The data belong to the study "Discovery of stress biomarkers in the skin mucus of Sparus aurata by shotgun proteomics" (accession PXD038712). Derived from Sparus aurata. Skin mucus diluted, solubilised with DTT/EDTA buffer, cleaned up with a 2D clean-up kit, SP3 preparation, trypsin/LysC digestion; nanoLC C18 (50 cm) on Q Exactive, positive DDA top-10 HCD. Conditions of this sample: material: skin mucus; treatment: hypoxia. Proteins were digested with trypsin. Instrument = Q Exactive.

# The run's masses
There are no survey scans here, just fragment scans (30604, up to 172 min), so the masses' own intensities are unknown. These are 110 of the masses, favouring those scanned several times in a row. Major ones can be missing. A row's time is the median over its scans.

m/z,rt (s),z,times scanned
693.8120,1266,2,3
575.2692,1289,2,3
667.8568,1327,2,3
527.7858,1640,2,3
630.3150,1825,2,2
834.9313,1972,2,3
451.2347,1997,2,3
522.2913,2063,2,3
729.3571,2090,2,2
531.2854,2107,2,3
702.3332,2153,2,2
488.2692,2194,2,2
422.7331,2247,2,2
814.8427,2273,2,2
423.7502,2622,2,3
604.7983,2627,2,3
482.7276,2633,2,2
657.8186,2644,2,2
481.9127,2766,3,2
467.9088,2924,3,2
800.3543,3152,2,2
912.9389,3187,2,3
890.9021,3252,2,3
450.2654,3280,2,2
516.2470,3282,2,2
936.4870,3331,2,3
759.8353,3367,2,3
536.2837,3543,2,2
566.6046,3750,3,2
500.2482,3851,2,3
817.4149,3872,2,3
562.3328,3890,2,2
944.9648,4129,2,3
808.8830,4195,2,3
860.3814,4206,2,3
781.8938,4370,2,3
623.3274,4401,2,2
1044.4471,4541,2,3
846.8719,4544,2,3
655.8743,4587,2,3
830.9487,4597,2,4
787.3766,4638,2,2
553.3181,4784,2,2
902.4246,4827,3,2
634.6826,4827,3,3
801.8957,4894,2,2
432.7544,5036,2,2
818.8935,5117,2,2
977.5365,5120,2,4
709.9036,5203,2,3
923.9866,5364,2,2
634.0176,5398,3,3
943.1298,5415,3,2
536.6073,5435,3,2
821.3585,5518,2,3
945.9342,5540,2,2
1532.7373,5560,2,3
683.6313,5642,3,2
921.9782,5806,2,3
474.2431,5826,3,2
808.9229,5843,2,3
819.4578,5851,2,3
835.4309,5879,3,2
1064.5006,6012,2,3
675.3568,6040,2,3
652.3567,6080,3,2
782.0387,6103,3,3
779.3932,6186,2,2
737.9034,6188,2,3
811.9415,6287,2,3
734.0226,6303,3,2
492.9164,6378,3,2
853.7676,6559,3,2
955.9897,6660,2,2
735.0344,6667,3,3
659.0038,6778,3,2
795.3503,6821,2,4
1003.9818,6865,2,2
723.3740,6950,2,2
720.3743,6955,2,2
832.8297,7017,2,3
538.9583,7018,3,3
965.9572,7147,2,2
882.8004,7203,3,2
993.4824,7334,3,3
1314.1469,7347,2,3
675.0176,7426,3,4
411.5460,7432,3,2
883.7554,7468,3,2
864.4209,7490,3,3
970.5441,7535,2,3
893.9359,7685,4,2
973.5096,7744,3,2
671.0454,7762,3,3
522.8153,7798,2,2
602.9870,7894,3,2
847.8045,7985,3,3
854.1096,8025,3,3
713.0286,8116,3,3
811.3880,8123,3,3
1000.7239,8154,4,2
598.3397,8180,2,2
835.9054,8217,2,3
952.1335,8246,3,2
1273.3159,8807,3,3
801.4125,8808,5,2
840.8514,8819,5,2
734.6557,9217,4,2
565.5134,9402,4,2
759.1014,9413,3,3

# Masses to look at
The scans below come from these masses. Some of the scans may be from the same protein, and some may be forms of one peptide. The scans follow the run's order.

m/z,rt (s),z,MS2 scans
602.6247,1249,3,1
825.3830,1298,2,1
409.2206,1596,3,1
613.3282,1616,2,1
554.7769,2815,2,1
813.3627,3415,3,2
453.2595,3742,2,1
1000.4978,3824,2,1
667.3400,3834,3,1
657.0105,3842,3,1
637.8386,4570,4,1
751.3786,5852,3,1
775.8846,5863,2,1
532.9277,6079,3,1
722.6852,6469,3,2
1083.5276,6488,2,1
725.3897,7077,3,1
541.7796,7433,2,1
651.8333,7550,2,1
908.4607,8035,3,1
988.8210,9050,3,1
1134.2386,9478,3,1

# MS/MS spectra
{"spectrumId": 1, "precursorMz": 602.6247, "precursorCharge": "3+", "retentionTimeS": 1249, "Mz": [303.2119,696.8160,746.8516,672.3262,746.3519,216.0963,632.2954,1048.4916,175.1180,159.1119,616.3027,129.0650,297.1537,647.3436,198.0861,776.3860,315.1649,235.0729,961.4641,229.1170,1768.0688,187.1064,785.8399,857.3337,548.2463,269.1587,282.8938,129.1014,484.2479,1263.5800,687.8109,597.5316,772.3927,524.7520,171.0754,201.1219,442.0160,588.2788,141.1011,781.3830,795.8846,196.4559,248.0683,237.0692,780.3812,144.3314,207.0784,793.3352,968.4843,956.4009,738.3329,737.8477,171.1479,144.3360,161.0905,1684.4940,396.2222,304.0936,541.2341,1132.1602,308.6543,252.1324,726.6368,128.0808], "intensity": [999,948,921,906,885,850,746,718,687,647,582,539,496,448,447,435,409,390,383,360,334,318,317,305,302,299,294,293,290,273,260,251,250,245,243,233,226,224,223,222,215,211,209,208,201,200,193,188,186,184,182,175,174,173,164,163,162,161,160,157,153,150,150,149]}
Marked peaks:
  303.2119 y(2)
  696.8160 y(13) 2+
  746.8516 y(14) 2+ isotope
  746.3519 y(14) 2+
  216.0963 b(3)
  632.2954 y(12) 2+
  1048.4916 y(10)
  175.1180 y(1)
  159.1119 SV-CO internal
  129.0650 b(2)
  297.1537 b(4)-H2O
  647.3436 y(6)
  198.0861 b(3)-H2O
  776.3860 y(7)
  315.1649 b(4)
  961.4641 y(9)
  229.1170 VE internal
  187.1064 SV internal
  1263.5800 y(12)
  687.8109 y(13)-H2O 2+
  524.7520 y(10) 2+
  201.1219 VE-CO internal
  795.8846 y(15) 2+
  396.2222 b(5)-H2O
Putative IDs:
* GASVVESQSGQESAADKR [99%]

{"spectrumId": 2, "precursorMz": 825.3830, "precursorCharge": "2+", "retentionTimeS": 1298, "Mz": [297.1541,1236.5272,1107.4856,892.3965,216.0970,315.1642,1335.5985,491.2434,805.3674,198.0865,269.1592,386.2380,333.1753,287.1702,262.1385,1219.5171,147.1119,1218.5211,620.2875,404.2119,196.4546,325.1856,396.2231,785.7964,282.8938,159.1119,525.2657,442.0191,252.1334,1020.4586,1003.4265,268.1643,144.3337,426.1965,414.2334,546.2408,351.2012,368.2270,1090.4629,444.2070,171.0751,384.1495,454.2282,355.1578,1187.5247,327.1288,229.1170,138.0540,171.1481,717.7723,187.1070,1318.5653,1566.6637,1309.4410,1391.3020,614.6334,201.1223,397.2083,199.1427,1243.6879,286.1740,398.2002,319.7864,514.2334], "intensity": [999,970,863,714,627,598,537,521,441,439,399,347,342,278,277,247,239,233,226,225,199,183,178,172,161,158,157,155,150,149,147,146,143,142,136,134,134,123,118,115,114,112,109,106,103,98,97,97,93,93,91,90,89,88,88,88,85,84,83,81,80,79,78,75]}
Relative to scan 1, this peptide measures about 156.10 Da lighter. Shared peaks include that scan's b(3) and b(4). Moved by the same mass: that scan's y(2) to 147.1119 (y(1) here), y(6) to 491.2434 (y(5) here), y(7) to 620.2875 (y(6) here), y(9) to 805.3674 (y(8) here), y(10) to 892.3965 (y(9) here).
Marked peaks:
  297.1541 b(4)-H2O
  1236.5272 y(12)
  1107.4856 y(11)
  892.3965 y(9)
  216.0970 b(3)
  315.1642 b(4)
  1335.5985 y(13)
  491.2434 y(5)
  805.3674 y(8)
  198.0865 b(3)-H2O
  386.2380 a(5)
  333.1753 y(3)
  287.1702 a(4)
  262.1385 y(2)
  1219.5171 y(12)-H2O isotope
  147.1119 y(1)
  1218.5211 y(12)-H2O
  620.2875 y(6)
  404.2119 y(4)
  396.2231 b(5)-H2O
  159.1119 SV-CO internal
  525.2657 b(6)-H2O
  1020.4586 y(10)
  1003.4265 y(10)-NH3
  268.1643 SVV-H2O internal
  414.2334 b(5)
  1090.4629 y(11)-NH3
  444.2070 VESQ internal
  229.1170 VE internal
  171.1481 VV-CO internal
  187.1070 SV internal
  1318.5653 y(13)-NH3
  201.1223 VE-CO internal
  199.1427 VV internal
  286.1740 SVV internal
Putative IDs:
* GASVVESQSGQESAADK [99%]

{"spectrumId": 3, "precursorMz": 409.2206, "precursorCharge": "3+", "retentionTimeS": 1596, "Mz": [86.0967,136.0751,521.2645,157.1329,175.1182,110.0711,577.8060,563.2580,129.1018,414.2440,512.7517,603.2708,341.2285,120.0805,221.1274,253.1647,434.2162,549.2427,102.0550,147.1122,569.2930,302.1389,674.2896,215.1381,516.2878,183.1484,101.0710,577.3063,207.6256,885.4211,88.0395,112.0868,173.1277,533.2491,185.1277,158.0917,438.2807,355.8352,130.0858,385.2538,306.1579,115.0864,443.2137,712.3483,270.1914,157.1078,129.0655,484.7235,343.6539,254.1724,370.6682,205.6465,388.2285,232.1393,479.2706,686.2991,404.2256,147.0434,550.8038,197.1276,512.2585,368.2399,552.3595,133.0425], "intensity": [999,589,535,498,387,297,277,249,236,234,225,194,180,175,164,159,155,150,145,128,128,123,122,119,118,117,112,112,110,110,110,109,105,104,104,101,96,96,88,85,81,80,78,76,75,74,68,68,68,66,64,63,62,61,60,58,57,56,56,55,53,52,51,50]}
Marked peaks:
  86.0967 imm(L/I)
  521.2645 y(8) 2+
  157.1329 a(2)
  175.1182 y(1)
  577.8060 y(9) 2+
  563.2580 y(4)
  512.7517 y(8)-NH3 2+
  341.2285 b(3)
  434.2162 y(3)
  102.0550 imm(E)
  569.2930 y(9)-NH3 2+
  674.2896 y(5)-NH3
  101.0710 imm(Q)
  885.4211 y(7)
  112.0868 imm(R-NH3)
  185.1277 b(2)
  158.0917 y(1)-NH3
  438.2807 b(4)
  306.1579 y(2)
  443.2137 y(7) 2+
  270.1914 LR internal
  157.1078 y(1)-H2O
  479.2706 RPPQ internal
  512.2585 y(8)-H2O 2+
Putative IDs:
* ALRPPQEQMR [99%]

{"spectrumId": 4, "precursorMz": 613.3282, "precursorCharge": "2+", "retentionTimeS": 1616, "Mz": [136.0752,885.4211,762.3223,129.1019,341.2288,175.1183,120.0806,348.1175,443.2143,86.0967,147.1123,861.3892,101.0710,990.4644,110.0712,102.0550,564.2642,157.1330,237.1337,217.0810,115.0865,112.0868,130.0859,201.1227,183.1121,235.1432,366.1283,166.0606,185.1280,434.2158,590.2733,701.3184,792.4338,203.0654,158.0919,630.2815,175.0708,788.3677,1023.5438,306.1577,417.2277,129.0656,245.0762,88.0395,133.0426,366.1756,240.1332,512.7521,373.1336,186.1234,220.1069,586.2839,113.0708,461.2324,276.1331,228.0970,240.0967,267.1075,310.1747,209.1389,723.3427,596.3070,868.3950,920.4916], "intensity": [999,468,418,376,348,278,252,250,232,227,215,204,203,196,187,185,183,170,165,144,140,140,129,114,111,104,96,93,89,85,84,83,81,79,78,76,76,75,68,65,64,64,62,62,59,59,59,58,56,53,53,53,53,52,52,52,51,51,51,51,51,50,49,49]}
The same neutral mass as scan 3, at another charge and at about the same time. Recurring here: that scan's b(2), b(3), y(1), y(2), y(3), y(7) and y(7) 2+.
Marked peaks:
  885.4211 y(7)
  341.2288 b(3)
  175.1183 y(1)
  443.2143 y(7) 2+
  86.0967 imm(L/I)
  101.0710 imm(Q)
  102.0550 imm(E)
  157.1330 a(2)
  112.0868 imm(R-NH3)
  185.1280 b(2)
  434.2158 y(3)
  792.4338 b(7)
  158.0919 y(1)-NH3
  788.3677 y(6)
  306.1577 y(2)
  512.7521 y(8)-NH3 2+
  868.3950 y(7)-NH3
  920.4916 b(8)
Putative IDs:
* ALRPPQEQMR [99%]

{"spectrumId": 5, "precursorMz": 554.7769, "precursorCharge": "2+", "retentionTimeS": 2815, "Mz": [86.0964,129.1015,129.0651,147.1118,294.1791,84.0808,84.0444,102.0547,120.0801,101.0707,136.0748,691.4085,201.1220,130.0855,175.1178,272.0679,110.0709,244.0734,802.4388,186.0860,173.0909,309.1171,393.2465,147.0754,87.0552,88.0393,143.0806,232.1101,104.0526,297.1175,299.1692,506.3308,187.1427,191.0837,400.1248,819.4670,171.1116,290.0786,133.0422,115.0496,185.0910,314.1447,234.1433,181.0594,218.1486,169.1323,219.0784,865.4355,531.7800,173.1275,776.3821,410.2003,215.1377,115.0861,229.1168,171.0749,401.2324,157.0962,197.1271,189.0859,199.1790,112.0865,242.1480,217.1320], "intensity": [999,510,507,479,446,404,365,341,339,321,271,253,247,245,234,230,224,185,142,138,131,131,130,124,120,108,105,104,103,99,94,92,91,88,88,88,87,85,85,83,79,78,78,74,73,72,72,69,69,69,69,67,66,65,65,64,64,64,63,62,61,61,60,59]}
Marked peaks:
  86.0964 imm(L/I)
  129.1015 y(1)-H2O
  147.1118 y(1)
  294.1791 y(2)
  84.0808 imm(K-NH3)
  84.0444 imm(E-H2O)
  102.0547 a(1)
  120.0801 imm(F)
  101.0707 imm(Q)
  691.4085 y(6)
  130.0855 y(1)-NH3
  272.0679 b(2)-H2O
  802.4388 y(7)-NH3
  393.2465 y(3)
  299.1692 GQL internal
  506.3308 y(4)
  400.1248 b(3)-H2O
  819.4670 y(7)
  290.0786 b(2)
  133.0422 imm(C(cam))
  314.1447 QGQ internal
Putative IDs:
* EC[+57.0215]QGQLVFK [99%]

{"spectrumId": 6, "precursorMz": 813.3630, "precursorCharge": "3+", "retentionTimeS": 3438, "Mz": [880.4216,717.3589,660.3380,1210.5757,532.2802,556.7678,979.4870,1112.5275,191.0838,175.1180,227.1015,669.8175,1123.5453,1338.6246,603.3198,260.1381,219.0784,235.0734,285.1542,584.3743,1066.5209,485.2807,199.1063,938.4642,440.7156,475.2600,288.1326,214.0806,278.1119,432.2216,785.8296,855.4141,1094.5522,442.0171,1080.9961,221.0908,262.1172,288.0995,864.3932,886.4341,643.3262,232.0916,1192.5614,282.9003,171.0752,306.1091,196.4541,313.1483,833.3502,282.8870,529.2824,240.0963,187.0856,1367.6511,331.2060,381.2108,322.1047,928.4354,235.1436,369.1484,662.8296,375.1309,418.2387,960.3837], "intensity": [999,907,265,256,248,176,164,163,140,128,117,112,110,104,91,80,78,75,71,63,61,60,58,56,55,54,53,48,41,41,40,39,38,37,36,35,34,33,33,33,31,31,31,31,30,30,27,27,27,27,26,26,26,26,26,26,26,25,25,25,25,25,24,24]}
Marked peaks: -
Putative IDs: no reliable match

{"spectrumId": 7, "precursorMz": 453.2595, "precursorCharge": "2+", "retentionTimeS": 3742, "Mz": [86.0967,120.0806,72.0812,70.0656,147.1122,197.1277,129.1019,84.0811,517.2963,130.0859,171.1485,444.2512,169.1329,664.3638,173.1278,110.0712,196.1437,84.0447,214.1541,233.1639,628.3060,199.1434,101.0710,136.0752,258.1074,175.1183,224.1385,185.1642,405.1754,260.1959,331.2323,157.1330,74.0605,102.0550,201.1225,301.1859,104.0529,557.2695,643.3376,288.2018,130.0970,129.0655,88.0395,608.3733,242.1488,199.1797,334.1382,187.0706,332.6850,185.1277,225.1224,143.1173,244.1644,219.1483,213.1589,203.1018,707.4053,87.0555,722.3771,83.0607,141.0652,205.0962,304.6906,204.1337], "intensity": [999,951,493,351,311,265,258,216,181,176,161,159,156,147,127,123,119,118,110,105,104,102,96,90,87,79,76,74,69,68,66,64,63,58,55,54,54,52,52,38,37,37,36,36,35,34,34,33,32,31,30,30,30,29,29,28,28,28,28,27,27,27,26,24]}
Marked peaks:
  86.0967 imm(L/I)
  120.0806 imm(F)
  147.1122 y(1)
  129.1019 y(1)-H2O
  84.0811 imm(K-NH3)
  517.2963 y(5)
  130.0859 y(1)-NH3
  444.2512 precursor-H2O 2+
  664.3638 y(6)
  84.0447 imm(E-H2O)
  214.1541 a(2)
  628.3060 b(6)-H2O
  101.0710 a(1)
  258.1074 GEA internal
  224.1385 b(2)-H2O
  405.1754 FGEA internal
  260.1959 y(2)
  331.2323 y(3)
  157.1330 AI-CO internal
  102.0550 imm(E)
  557.2695 b(5)-H2O
  242.1488 b(2)
  334.1382 FGE internal
  187.0706 GE internal
  332.6850 y(6) 2+
  185.1277 AI internal
  225.1224 b(2)-NH3
  205.0962 FG internal
Putative IDs:
* QLFGEAIK [99%]

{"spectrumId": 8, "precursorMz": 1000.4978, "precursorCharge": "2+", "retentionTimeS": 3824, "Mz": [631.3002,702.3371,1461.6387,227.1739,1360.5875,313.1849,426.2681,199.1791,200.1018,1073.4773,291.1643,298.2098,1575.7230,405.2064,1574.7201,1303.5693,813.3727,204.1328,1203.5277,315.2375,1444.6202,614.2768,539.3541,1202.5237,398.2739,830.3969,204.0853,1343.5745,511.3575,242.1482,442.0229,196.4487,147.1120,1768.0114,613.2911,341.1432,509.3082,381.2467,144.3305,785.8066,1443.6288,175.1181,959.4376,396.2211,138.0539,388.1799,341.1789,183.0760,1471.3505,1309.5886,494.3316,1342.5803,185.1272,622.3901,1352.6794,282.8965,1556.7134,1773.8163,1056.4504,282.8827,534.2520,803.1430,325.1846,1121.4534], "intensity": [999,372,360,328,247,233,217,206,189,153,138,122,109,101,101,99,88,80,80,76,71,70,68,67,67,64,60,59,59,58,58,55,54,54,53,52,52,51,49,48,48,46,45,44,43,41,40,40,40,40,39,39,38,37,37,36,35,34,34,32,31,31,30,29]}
Marked peaks:
  631.3002 y(6)
  702.3371 y(7)
  1461.6387 y(14)
  227.1739 b(2)
  1360.5875 y(13)
  313.1849 LAQ internal
  426.2681 b(4)
  199.1791 a(2)
  200.1018 AQ internal
  1073.4773 y(10)
  291.1643 y(3)
  298.2098 b(3)
  1575.7230 y(15) isotope
  405.2064 y(4)
  1574.7201 y(15)
  1303.5693 y(12)
  813.3727 y(8)-NH3
  204.1328 y(2)
  1203.5277 y(11) isotope
  1444.6202 y(14)-NH3
  614.2768 y(6)-NH3
  539.3541 b(5)
  1202.5237 y(11)
  398.2739 a(4)
  830.3969 y(8)
  1343.5745 y(13)-NH3
  511.3575 a(5)
  242.1482 QL internal
  147.1120 y(1)
  613.2911 y(6)-H2O
  341.1432 PEN internal
  1443.6288 y(14)-H2O
  959.4376 y(9)
  388.1799 y(4)-NH3
  1342.5803 y(13)-H2O
  185.1272 LA internal
  622.3901 b(6)-H2O
  1556.7134 y(15)-H2O
  1773.8163 y(17)
  1056.4504 y(10)-NH3
  534.2520 y(5)
Putative IDs:
* ILAQLTGTENEQAPENSGK [99%]

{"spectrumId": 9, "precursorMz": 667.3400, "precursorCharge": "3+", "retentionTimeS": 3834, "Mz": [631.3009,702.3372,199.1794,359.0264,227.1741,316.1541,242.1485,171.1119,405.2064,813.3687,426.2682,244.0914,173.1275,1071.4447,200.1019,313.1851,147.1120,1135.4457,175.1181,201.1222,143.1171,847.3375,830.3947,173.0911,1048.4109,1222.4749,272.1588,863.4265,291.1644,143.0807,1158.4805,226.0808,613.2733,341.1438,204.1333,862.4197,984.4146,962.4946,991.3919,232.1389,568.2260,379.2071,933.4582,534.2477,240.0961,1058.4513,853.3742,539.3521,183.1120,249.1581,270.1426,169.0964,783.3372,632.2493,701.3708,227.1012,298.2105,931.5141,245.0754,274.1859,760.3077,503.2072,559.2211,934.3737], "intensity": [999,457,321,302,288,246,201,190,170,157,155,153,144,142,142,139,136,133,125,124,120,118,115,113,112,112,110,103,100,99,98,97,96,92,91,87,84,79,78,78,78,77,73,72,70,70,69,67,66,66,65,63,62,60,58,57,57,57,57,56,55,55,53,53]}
Same neutral mass as scan 8, in a different charge state and at about the same time. The peaks in common include scan 8's y(1), y(2), y(3), y(4), y(5), y(6), y(7) and y(8).
Marked peaks:
  631.3009 y(6)
  702.3372 y(7)
  199.1794 a(2)
  227.1741 b(2)
  316.1541 y(6) 2+
  242.1485 QL internal
  405.2064 y(4)
  813.3687 y(8)-NH3
  426.2682 b(4)
  244.0914 EN internal
  200.1019 AQ internal
  313.1851 LAQ internal
  147.1120 y(1)
  830.3947 y(8)
  272.1588 LTG internal
  291.1644 y(3)
  226.0808 EN-H2O internal
  341.1438 PEN internal
  204.1333 y(2)
  534.2477 y(5)
  539.3521 b(5)
  169.0964 AP internal
  227.1012 PE internal
  298.2105 b(3)
Putative IDs:
* ILAQLTGTENEQAPENSGK [90%]

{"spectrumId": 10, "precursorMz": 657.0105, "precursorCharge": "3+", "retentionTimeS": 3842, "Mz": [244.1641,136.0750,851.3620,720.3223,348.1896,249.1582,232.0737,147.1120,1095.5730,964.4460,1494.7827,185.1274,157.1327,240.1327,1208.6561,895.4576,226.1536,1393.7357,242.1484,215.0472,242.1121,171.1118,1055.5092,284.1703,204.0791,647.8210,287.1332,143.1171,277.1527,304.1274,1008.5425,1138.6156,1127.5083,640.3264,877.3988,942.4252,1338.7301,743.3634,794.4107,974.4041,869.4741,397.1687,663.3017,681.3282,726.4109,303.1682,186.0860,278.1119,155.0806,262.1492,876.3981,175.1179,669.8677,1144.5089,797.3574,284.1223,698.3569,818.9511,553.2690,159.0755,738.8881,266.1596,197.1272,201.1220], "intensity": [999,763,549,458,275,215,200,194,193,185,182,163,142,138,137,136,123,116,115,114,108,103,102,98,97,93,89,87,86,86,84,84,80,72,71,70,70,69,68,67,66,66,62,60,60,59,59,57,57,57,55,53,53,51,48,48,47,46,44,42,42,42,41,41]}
Marked peaks:
  244.1641 y(2)
  232.0737 b(2)
  147.1120 y(1)
  226.1536 y(2)-H2O
  204.0791 a(2)
  287.1332 TGQ internal
  1138.6156 y(10)
  640.3264 y(6)
  1338.7301 y(12)
  869.4741 y(16) 2+
  397.1687 PPSD internal
  726.4109 y(13) 2+
  669.8677 y(12) 2+
  818.9511 y(15) 2+
Putative IDs:
* AC[+57.0215]TGQLSLTLQRPPSDPK [90%]
Probably mixed in: ALYIMGGNTESR/2 at m/z 656.32, with y(1) 175.1179, b(2) 185.1274, y(2) 262.1492, b(3) 348.1896, y(6) 663.3017, y(7) 720.3223, y(8) 851.3620, y(9) 964.4460, y(10) 1127.5083

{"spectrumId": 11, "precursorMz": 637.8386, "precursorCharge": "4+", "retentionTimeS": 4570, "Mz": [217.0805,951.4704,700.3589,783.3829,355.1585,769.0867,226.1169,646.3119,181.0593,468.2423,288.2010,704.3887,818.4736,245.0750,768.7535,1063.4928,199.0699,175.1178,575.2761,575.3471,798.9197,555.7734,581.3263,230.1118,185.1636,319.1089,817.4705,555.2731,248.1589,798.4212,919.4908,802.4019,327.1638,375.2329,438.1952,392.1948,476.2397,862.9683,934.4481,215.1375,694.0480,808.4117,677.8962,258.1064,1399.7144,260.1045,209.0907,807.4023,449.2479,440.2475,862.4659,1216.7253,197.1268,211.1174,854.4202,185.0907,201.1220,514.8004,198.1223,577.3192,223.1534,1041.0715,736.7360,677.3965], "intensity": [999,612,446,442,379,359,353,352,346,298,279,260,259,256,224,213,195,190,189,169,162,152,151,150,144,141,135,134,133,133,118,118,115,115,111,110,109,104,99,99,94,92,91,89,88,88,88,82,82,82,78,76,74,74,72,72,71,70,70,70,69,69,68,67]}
Marked peaks:
  217.0805 a(2)
  951.4704 y(9)
  700.3589 y(13) 2+
  783.3829 y(7)
  355.1585 EPQ internal
  769.0867 y(21) 3+ isotope
  468.2423 b(8)-H2O 2+
  245.0750 b(2)
  768.7535 y(21) 3+
  798.9197 y(15) 2+ isotope
  581.3263 PQEII internal
  248.1589 y(2)
  798.4212 y(15) 2+
  392.1948 y(7) 2+
  476.2397 y(9) 2+
  862.9683 y(16) 2+ isotope
  934.4481 y(9)-NH3
  1399.7144 y(13)
  449.2479 PITH internal
  862.4659 y(16) 2+
  854.4202 y(8)
Putative IDs:
* DEPQEIIKPVPITHPAPSSTYTK [90%]

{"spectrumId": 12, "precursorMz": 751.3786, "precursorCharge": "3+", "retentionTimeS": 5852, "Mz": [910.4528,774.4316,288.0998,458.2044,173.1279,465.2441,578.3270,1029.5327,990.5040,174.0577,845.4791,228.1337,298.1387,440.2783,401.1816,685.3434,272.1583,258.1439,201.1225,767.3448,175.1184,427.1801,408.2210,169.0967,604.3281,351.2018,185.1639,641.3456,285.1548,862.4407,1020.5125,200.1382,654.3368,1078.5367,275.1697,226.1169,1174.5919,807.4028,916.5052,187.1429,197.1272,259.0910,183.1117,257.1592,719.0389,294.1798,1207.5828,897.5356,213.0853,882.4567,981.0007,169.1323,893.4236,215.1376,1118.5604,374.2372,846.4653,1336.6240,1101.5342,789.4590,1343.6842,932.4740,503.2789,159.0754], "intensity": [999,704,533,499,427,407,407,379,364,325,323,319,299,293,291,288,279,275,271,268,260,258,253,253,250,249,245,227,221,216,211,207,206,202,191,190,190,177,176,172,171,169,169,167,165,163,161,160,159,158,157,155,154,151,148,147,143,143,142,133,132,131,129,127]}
Marked peaks:
  910.4528 b(7)
  774.4316 y(7)
  288.0998 b(2)
  174.0577 b(1)
  298.1387 PAE internal
  401.1816 b(3)
  685.3434 b(5)
  272.1583 GLT internal
  258.1439 y(2)-NH3
  427.1801 PAEE internal
  604.3281 y(5)
  862.4407 y(16) 2+
  1078.5367 b(9)
  275.1697 y(2)
  1174.5919 y(11)
  916.5052 y(9)
  257.1592 y(2)-H2O
  1207.5828 b(10)
  882.4567 a(7)
  893.4236 b(7)-NH3
  374.2372 y(3)
  1336.6240 b(11)
  503.2789 y(4)
Putative IDs:
* [+42.0106]-MNLQRPQPAEEAAGLTEVQK [90%]

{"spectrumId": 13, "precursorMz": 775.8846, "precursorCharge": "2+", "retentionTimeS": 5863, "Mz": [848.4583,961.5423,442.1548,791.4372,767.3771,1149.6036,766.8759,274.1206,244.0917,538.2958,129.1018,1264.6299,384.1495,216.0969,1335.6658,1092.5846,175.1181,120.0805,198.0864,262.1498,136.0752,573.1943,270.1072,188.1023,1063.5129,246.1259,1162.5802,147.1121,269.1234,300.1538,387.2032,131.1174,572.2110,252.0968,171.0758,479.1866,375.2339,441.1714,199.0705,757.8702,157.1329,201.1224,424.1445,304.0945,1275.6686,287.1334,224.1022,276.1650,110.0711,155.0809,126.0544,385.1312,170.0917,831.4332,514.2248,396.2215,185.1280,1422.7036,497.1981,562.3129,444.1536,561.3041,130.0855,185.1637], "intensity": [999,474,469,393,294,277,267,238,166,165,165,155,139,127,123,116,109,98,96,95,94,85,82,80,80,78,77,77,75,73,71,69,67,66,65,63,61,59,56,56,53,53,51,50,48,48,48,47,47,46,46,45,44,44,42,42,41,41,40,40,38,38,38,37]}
Marked peaks:
  848.4583 y(8)
  961.5423 y(9)
  442.1548 b(5)-NH3
  791.4372 y(7)
  767.3771 precursor-H2O 2+ isotope
  1149.6036 y(11)
  766.8759 precursor-H2O 2+
  244.0917 ADG internal
  538.2958 y(4)
  1264.6299 y(12)
  384.1495 b(4)-H2O
  216.0969 b(2)
  1335.6658 y(13)
  1092.5846 y(10)
  175.1181 y(1)
  198.0864 b(2)-H2O
  262.1498 y(2)
  136.0752 imm(Y)
  573.1943 b(6)-NH3
  270.1072 b(3)-NH3
  188.1023 a(2)
  269.1234 b(3)-H2O
  572.2110 b(6)-H2O
  375.2339 y(3)
  441.1714 b(5)-H2O
  199.0705 b(2)-NH3
  201.1224 LS internal
  304.0945 DGM internal
  287.1334 b(3)
  155.0809 GP internal
  385.1312 b(4)-NH3
  831.4332 y(8)-NH3
  396.2215 y(7) 2+
  1422.7036 y(14)
Putative IDs:
* QSADGMLGPGVYLSR [99%]

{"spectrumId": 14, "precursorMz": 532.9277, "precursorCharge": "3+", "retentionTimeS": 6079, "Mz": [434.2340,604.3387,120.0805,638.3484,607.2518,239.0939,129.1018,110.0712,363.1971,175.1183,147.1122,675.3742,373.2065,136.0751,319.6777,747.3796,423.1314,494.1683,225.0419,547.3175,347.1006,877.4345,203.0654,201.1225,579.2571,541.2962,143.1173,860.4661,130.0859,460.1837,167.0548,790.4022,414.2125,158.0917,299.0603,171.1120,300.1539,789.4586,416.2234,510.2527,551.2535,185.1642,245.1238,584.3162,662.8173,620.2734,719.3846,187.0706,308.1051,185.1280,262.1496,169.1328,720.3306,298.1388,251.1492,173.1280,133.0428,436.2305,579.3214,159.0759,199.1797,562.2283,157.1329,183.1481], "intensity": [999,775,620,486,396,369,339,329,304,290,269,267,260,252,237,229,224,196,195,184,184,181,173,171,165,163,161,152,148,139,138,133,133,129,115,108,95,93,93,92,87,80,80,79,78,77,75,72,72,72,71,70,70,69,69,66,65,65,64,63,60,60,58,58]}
Marked peaks:
  434.2340 y(4)
  604.3387 y(6)
  120.0805 imm(F)
  607.2518 b(5)
  363.1971 y(3)
  175.1183 y(1)
  675.3742 y(7)
  373.2065 IATS internal
  423.1314 b(3)
  494.1683 b(4)
  547.3175 y(5)
  347.1006 C[+57.0215]DA internal
  877.4345 y(9)
  203.0654 SD internal
  201.1225 IS internal
  579.2571 a(5)
  143.1173 GI-CO internal
  460.1837 C[+57.0215]DAL internal
  790.4022 y(8)
  158.0917 y(1)-NH3
  171.1120 GI internal
  300.1539 DAL internal
  416.2234 y(4)-H2O
  245.1238 y(2)-NH3
  187.0706 DA internal
  308.1051 b(2)
  185.1280 AL internal
  262.1496 y(2)
  720.3306 b(6)
  173.1280 IS-CO internal
  133.0428 imm(C(cam))
  159.0759 DA-CO internal
  157.1329 AL-CO internal
Putative IDs:
* FC[+57.0215]DALISDAGIATSR [99%]

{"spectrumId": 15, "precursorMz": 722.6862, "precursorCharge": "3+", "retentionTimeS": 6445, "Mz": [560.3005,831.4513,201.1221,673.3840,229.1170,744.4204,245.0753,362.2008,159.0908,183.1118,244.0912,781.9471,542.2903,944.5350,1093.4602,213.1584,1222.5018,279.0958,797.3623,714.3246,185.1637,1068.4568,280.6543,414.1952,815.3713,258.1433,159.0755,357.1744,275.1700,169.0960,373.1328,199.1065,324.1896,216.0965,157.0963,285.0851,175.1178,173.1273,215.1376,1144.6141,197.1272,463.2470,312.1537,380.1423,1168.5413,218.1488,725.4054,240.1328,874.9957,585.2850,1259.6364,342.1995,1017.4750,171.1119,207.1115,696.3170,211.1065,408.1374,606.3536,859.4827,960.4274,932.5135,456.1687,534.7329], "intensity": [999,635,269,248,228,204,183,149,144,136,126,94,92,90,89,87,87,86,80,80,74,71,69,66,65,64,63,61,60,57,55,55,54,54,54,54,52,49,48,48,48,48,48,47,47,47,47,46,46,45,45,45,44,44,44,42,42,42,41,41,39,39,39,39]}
Marked peaks:
  560.3005 y(5)
  831.4513 y(8)
  201.1221 a(2)
  673.3840 y(6)
  229.1170 b(2)
  744.4204 y(7)
  245.0753 DE internal
  362.2008 y(3)
  244.0912 DQ internal
  542.2903 y(5)-H2O
  944.5350 y(9)
  1093.4602 b(9)
  213.1584 VI internal
  1222.5018 b(10)
  279.0958 YD internal
  797.3623 b(7)-H2O
  714.3246 b(6)
  185.1637 VI-CO internal
  280.6543 y(5) 2+
  414.1952 PTSQ internal
  815.3713 b(7)
  258.1433 y(2)-NH3
  159.0755 SA internal
  357.1744 IDQ internal
  275.1700 y(2)
  373.1328 DQE internal
  199.1065 PT internal
  324.1896 b(3)-H2O
  216.0965 SQ internal
  463.2470 y(4)
  380.1423 TYD internal
  585.2850 b(5)
  342.1995 b(3)
  171.1119 PT-CO internal
  696.3170 b(6)-H2O
  211.1065 b(2)-H2O
  408.1374 YDE internal
  960.4274 b(8)-H2O
Putative IDs:
* EVIDQETYDEISALPTSQK [99%]

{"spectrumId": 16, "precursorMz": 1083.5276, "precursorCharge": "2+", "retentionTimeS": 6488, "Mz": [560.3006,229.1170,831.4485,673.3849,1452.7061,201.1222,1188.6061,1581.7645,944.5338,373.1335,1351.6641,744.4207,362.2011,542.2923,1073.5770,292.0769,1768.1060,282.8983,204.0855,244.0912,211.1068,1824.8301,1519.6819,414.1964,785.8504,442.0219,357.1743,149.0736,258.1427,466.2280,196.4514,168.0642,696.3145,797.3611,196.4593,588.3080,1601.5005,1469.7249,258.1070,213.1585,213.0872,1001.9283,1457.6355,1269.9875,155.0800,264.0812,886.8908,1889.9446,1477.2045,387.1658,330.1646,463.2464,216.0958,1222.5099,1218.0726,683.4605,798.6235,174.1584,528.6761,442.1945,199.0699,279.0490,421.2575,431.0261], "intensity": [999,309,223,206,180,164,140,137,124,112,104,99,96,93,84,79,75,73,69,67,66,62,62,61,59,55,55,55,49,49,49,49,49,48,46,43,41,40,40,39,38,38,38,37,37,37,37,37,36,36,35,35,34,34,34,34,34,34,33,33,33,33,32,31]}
Same neutral mass as scan 15, at another charge. Shared peaks include scan 15's b(10), y(3), y(4), y(5), y(6), y(7), y(8) and y(9).
Marked peaks:
  560.3006 y(5)
  229.1170 b(2)
  831.4485 y(8)
  673.3849 y(6)
  1452.7061 y(13)
  201.1222 a(2)
  1188.6061 y(11)
  1581.7645 y(14)
  944.5338 y(9)
  373.1335 DQE internal
  1351.6641 y(12)
  744.4207 y(7)
  362.2011 y(3)
  542.2923 y(5)-H2O
  1073.5770 y(10)
  244.0912 DQ internal
  211.1068 b(2)-H2O
  1824.8301 y(16)
  414.1964 PTSQ internal
  357.1743 IDQ internal
  258.1427 y(2)-NH3
  696.3145 b(6)-H2O
  797.3611 b(7)-H2O
  258.1070 QE internal
  213.1585 VI internal
  330.1646 EIS internal
  463.2464 y(4)
  216.0958 SQ internal
  1222.5099 b(10)
Putative IDs:
* EVIDQETYDEISALPTSQK [99%]

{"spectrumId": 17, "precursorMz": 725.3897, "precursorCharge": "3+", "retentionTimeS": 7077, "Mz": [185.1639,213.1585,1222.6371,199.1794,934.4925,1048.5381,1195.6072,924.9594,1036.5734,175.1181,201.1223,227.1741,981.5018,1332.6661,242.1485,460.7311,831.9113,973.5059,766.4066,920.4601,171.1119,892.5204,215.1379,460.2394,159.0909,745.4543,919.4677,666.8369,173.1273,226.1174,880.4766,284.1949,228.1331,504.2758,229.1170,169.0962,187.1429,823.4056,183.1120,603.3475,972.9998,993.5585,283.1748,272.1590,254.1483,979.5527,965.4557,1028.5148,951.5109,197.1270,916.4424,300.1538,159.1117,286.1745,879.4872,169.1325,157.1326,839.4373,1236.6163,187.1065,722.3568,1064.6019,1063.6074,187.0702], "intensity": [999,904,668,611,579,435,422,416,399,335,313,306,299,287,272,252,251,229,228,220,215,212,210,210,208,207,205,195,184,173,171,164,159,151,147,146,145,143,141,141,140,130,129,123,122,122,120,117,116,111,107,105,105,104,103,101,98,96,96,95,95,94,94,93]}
Marked peaks:
  185.1639 a(2)
  213.1585 b(2)
  199.1794 LI-CO internal
  934.4925 y(8)
  1048.5381 y(9)
  1195.6072 y(10)
  924.9594 y(16) 2+
  175.1181 y(1)
  201.1223 IS internal
  227.1741 LI internal
  981.5018 y(17) 2+
  1332.6661 y(11)
  831.9113 y(14) 2+
  973.5059 y(17)-NH3 2+ isotope
  766.4066 y(6)
  666.8369 y(11) 2+
  173.1273 IS-CO internal
  504.2758 y(4)
  229.1170 VE internal
  169.0962 PA internal
  823.4056 y(14)-NH3 2+
  183.1120 IS-H2O internal
  603.3475 y(5)
  972.9998 y(17)-NH3 2+
  979.5527 b(9)
  916.4424 y(16)-NH3 2+
  159.1117 SV-CO internal
  187.1065 SV internal
  722.3568 y(12)-NH3 2+
Putative IDs:
* VLISVTTQHFNPAYVESIR [99%]

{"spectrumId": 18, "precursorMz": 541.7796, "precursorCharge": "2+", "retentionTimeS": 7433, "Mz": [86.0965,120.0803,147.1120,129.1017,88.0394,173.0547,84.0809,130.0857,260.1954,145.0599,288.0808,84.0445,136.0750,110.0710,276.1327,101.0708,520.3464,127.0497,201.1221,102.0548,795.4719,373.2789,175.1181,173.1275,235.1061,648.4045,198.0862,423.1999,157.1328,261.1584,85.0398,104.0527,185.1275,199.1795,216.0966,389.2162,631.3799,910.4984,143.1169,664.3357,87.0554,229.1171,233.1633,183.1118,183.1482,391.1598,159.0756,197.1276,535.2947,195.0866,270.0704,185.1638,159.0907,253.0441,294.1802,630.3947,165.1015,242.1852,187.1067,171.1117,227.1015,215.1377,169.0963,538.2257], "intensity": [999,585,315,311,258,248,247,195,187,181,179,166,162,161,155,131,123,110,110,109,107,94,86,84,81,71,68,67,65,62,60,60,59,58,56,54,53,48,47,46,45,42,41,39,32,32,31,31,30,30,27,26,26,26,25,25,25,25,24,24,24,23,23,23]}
Marked peaks:
  86.0965 imm(L/I)
  120.0803 imm(F)
  147.1120 y(1)
  129.1017 y(1)-H2O
  88.0394 a(1)
  173.0547 b(2)
  84.0809 imm(K-NH3)
  130.0857 y(1)-NH3
  260.1954 y(2)
  145.0599 a(2)
  288.0808 b(3)
  84.0445 imm(Q-NH3)
  276.1327 FQ internal
  101.0708 imm(Q)
  520.3464 y(4)
  795.4719 y(6)
  373.2789 y(3)
  648.4045 y(5)
  423.1999 FQF internal
  261.1584 FL internal
  389.2162 QFL internal
  631.3799 y(5)-NH3
  910.4984 y(7)
  233.1633 FL-CO internal
  391.1598 DFQ internal
  270.0704 b(3)-H2O
  242.1852 y(2)-H2O
  538.2257 DFQF internal
Putative IDs:
* DGDFQFLLK [99%]

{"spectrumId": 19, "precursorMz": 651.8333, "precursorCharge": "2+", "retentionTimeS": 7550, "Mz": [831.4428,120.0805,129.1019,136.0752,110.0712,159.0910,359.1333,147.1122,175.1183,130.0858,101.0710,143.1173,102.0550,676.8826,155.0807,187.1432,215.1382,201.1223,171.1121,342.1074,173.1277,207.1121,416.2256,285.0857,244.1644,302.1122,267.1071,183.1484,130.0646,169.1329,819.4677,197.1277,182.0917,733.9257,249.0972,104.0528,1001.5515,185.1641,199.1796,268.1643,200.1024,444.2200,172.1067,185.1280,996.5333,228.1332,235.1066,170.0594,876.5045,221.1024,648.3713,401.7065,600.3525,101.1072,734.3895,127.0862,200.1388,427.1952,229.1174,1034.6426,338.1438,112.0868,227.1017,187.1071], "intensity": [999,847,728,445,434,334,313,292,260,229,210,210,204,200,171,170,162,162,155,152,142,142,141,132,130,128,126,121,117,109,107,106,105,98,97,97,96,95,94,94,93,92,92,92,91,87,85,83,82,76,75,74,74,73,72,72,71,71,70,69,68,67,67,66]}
Marked peaks:
  831.4428 y(7)
  120.0805 imm(F)
  159.0910 imm(W)
  359.1333 b(3)
  175.1183 y(1)
  101.0710 imm(Q)
  416.2256 y(7) 2+
  302.1122 b(2)
  1001.5515 y(9)
  268.1643 GLP internal
  734.3895 y(6)
  112.0868 imm(R-NH3)
Putative IDs:
* WDGLPGFQNLR [99%]

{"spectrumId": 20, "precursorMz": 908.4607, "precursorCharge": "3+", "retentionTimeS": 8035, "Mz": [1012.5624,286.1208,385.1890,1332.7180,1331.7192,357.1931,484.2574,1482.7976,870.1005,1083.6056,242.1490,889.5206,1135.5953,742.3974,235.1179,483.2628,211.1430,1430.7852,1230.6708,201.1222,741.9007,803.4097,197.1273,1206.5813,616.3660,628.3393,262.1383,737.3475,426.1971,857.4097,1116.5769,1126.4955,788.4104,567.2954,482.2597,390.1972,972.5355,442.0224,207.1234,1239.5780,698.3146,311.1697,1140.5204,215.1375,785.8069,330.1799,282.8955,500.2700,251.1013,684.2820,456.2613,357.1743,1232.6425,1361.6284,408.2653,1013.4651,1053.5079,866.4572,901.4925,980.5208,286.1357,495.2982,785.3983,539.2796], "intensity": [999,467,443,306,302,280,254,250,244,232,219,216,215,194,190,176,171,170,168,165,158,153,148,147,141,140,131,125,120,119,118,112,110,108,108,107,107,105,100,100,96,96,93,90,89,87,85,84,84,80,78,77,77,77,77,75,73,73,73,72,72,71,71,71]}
Marked peaks: -
Putative IDs: unassigned

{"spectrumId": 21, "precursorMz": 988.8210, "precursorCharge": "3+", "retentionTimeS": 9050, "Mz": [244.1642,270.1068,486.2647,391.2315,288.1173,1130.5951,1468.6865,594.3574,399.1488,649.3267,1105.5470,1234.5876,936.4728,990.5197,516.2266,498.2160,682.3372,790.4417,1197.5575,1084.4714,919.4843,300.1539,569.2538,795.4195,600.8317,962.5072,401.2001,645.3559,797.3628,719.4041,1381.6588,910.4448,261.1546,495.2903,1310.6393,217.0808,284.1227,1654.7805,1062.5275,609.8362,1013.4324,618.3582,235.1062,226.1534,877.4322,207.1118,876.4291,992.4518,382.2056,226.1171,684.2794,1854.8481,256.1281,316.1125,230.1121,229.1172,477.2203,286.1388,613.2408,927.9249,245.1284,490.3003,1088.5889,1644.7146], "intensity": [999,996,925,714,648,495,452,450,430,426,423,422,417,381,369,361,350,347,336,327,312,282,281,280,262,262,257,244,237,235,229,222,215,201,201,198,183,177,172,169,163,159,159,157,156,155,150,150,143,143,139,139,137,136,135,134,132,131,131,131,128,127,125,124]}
Marked peaks:
  244.1642 y(2)
  270.1068 b(3)-H2O
  391.2315 y(3)
  288.1173 b(3)
  1468.6865 y(13)
  399.1488 DPGE internal
  1105.5470 y(10)
  1234.5876 y(11)
  990.5197 y(9)
  516.2266 b(5)
  498.2160 b(5)-H2O
  790.4417 y(7)
  1197.5575 b(12)
  1084.4714 b(11)
  919.4843 y(8)
  300.1539 ALD internal
  569.2538 PGEDVA internal
  401.2001 b(4)
  719.4041 y(6)
  1381.6588 y(12)
  1310.6393 b(13)
  217.0808 b(2)
  284.1227 PGE internal
  1654.7805 y(15)
  1013.4324 b(10)
  618.3582 y(5)
  235.1062 SF internal
  226.1534 y(2)-H2O
  207.1118 SF-CO internal
  316.1125 EDA internal
  230.1121 TQ internal
  229.1172 LD internal
  286.1388 DVA internal
  245.1284 FP internal
  490.3003 y(4)
Putative IDs:
* DTALDPGEDVALLSVSFEDAEATQVFPK [99%]

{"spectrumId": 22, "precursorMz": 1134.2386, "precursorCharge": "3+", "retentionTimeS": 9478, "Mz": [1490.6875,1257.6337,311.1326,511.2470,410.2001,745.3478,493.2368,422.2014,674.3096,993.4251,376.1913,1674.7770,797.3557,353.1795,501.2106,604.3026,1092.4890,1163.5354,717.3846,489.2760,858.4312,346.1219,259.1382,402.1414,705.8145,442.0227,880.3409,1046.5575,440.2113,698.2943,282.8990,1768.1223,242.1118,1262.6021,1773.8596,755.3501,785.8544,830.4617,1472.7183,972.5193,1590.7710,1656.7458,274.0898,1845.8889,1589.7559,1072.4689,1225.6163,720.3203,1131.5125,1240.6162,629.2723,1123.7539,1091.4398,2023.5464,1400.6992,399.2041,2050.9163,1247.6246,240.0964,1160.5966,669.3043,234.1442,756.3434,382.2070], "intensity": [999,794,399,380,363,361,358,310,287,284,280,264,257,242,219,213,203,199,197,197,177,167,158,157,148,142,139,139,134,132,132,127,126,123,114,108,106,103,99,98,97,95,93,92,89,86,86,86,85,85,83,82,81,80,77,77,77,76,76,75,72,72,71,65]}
Marked peaks:
  1257.6337 y(11)
  511.2470 b(5)
  745.3478 b(7)
  493.2368 b(5)-H2O
  422.2014 b(4)-H2O
  674.3096 b(6)
  376.1913 y(3)
  1674.7770 y(15)
  353.1795 b(3)
  604.3026 y(5)
  717.3846 y(6)
  489.2760 y(4)
  858.4312 b(8)
  440.2113 b(4)
  1773.8596 y(16)
  830.4617 y(7)
  1472.7183 y(13)
  1240.6162 y(11)-NH3
Putative IDs:
* [-17.0265]-QIQSAYALLTEVQQAVSDSQPDSQILDLSNR [99%]

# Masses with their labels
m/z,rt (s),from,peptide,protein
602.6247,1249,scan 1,GASVVESQSGQESAADKR,ppp1r9ala
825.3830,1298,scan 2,GASVVESQSGQESAADK,ppp1r9ala
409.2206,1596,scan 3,ALRPPQEQMR,a variant or close relative of PYD and CARD domain containing (A0A671Y652)
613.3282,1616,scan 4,ALRPPQEQMR,a variant or close relative of PYD and CARD domain containing (A0A671Y652)
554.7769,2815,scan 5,EC[+57.0215]QGQLVFK,PARP1
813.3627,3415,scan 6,unknown,-
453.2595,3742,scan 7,QLFGEAIK,CTSDb
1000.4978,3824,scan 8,ILAQLTGTENEQAPENSGK,PDLIM5
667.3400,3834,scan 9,ILAQLTGTENEQAPENSGK,PDLIM5
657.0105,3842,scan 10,AC[+57.0215]TGQLSLTLQRPPSDPK,PDLIM5
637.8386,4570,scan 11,DEPQEIIKPVPITHPAPSSTYTK,PDLIM5
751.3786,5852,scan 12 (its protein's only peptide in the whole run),[+42.0106]-MNLQRPQPAEEAAGLTEVQK,NACHT domain-containing protein (A0A671WZN5) (rests on one peptide)
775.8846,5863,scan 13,QSADGMLGPGVYLSR,PARP catalytic domain-containing protein (A0A671XHZ7)
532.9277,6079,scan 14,FC[+57.0215]DALISDAGIATSR,PYD and CARD domain containing (A0A671Y652)
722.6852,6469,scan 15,EVIDQETYDEISALPTSQK,PYD and CARD domain containing (A0A671Y652)
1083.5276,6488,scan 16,EVIDQETYDEISALPTSQK,PYD and CARD domain containing (A0A671Y652)
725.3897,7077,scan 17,VLISVTTQHFNPAYVESIR,TRAPPC12
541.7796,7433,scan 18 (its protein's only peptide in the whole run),DGDFQFLLK,psmf1 (rests on one peptide)
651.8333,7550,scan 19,WDGLPGFQNLR,SCPEP1
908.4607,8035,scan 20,unknown,-
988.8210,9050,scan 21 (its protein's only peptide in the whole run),DTALDPGEDVALLSVSFEDAEATQVFPK,BABAM2 (rests on one peptide)
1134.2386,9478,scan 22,[-17.0265]-QIQSAYALLTEVQQAVSDSQPDSQILDLSNR,PARP1

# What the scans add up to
- Scans 1 and 2: 2 peptides of Neurabin-1 (ppp1r9ala, A0A671YJA8). These scans cover residues 987-1004 of its 1459 residues.
- Scans 3, 4, 14, 15 and 16: 3 peptides of PYD and CARD domain containing (LOC115567534, A0A671Y652) or of its close relatives.
- Scans 5 and 22: 2 peptides of Poly [ADP-ribose] polymerase (PARP1, A0A671XE96). These scans cover residues 294-302 and 705-735 of its 1014 residues.
- Scans 8, 9, 10 and 11: 3 peptides of PDZ and LIM domain 5b (PDLIM5, A0A671XU18). These scans cover residues 73-90, 96-118 and 309-327 of its 628 residues.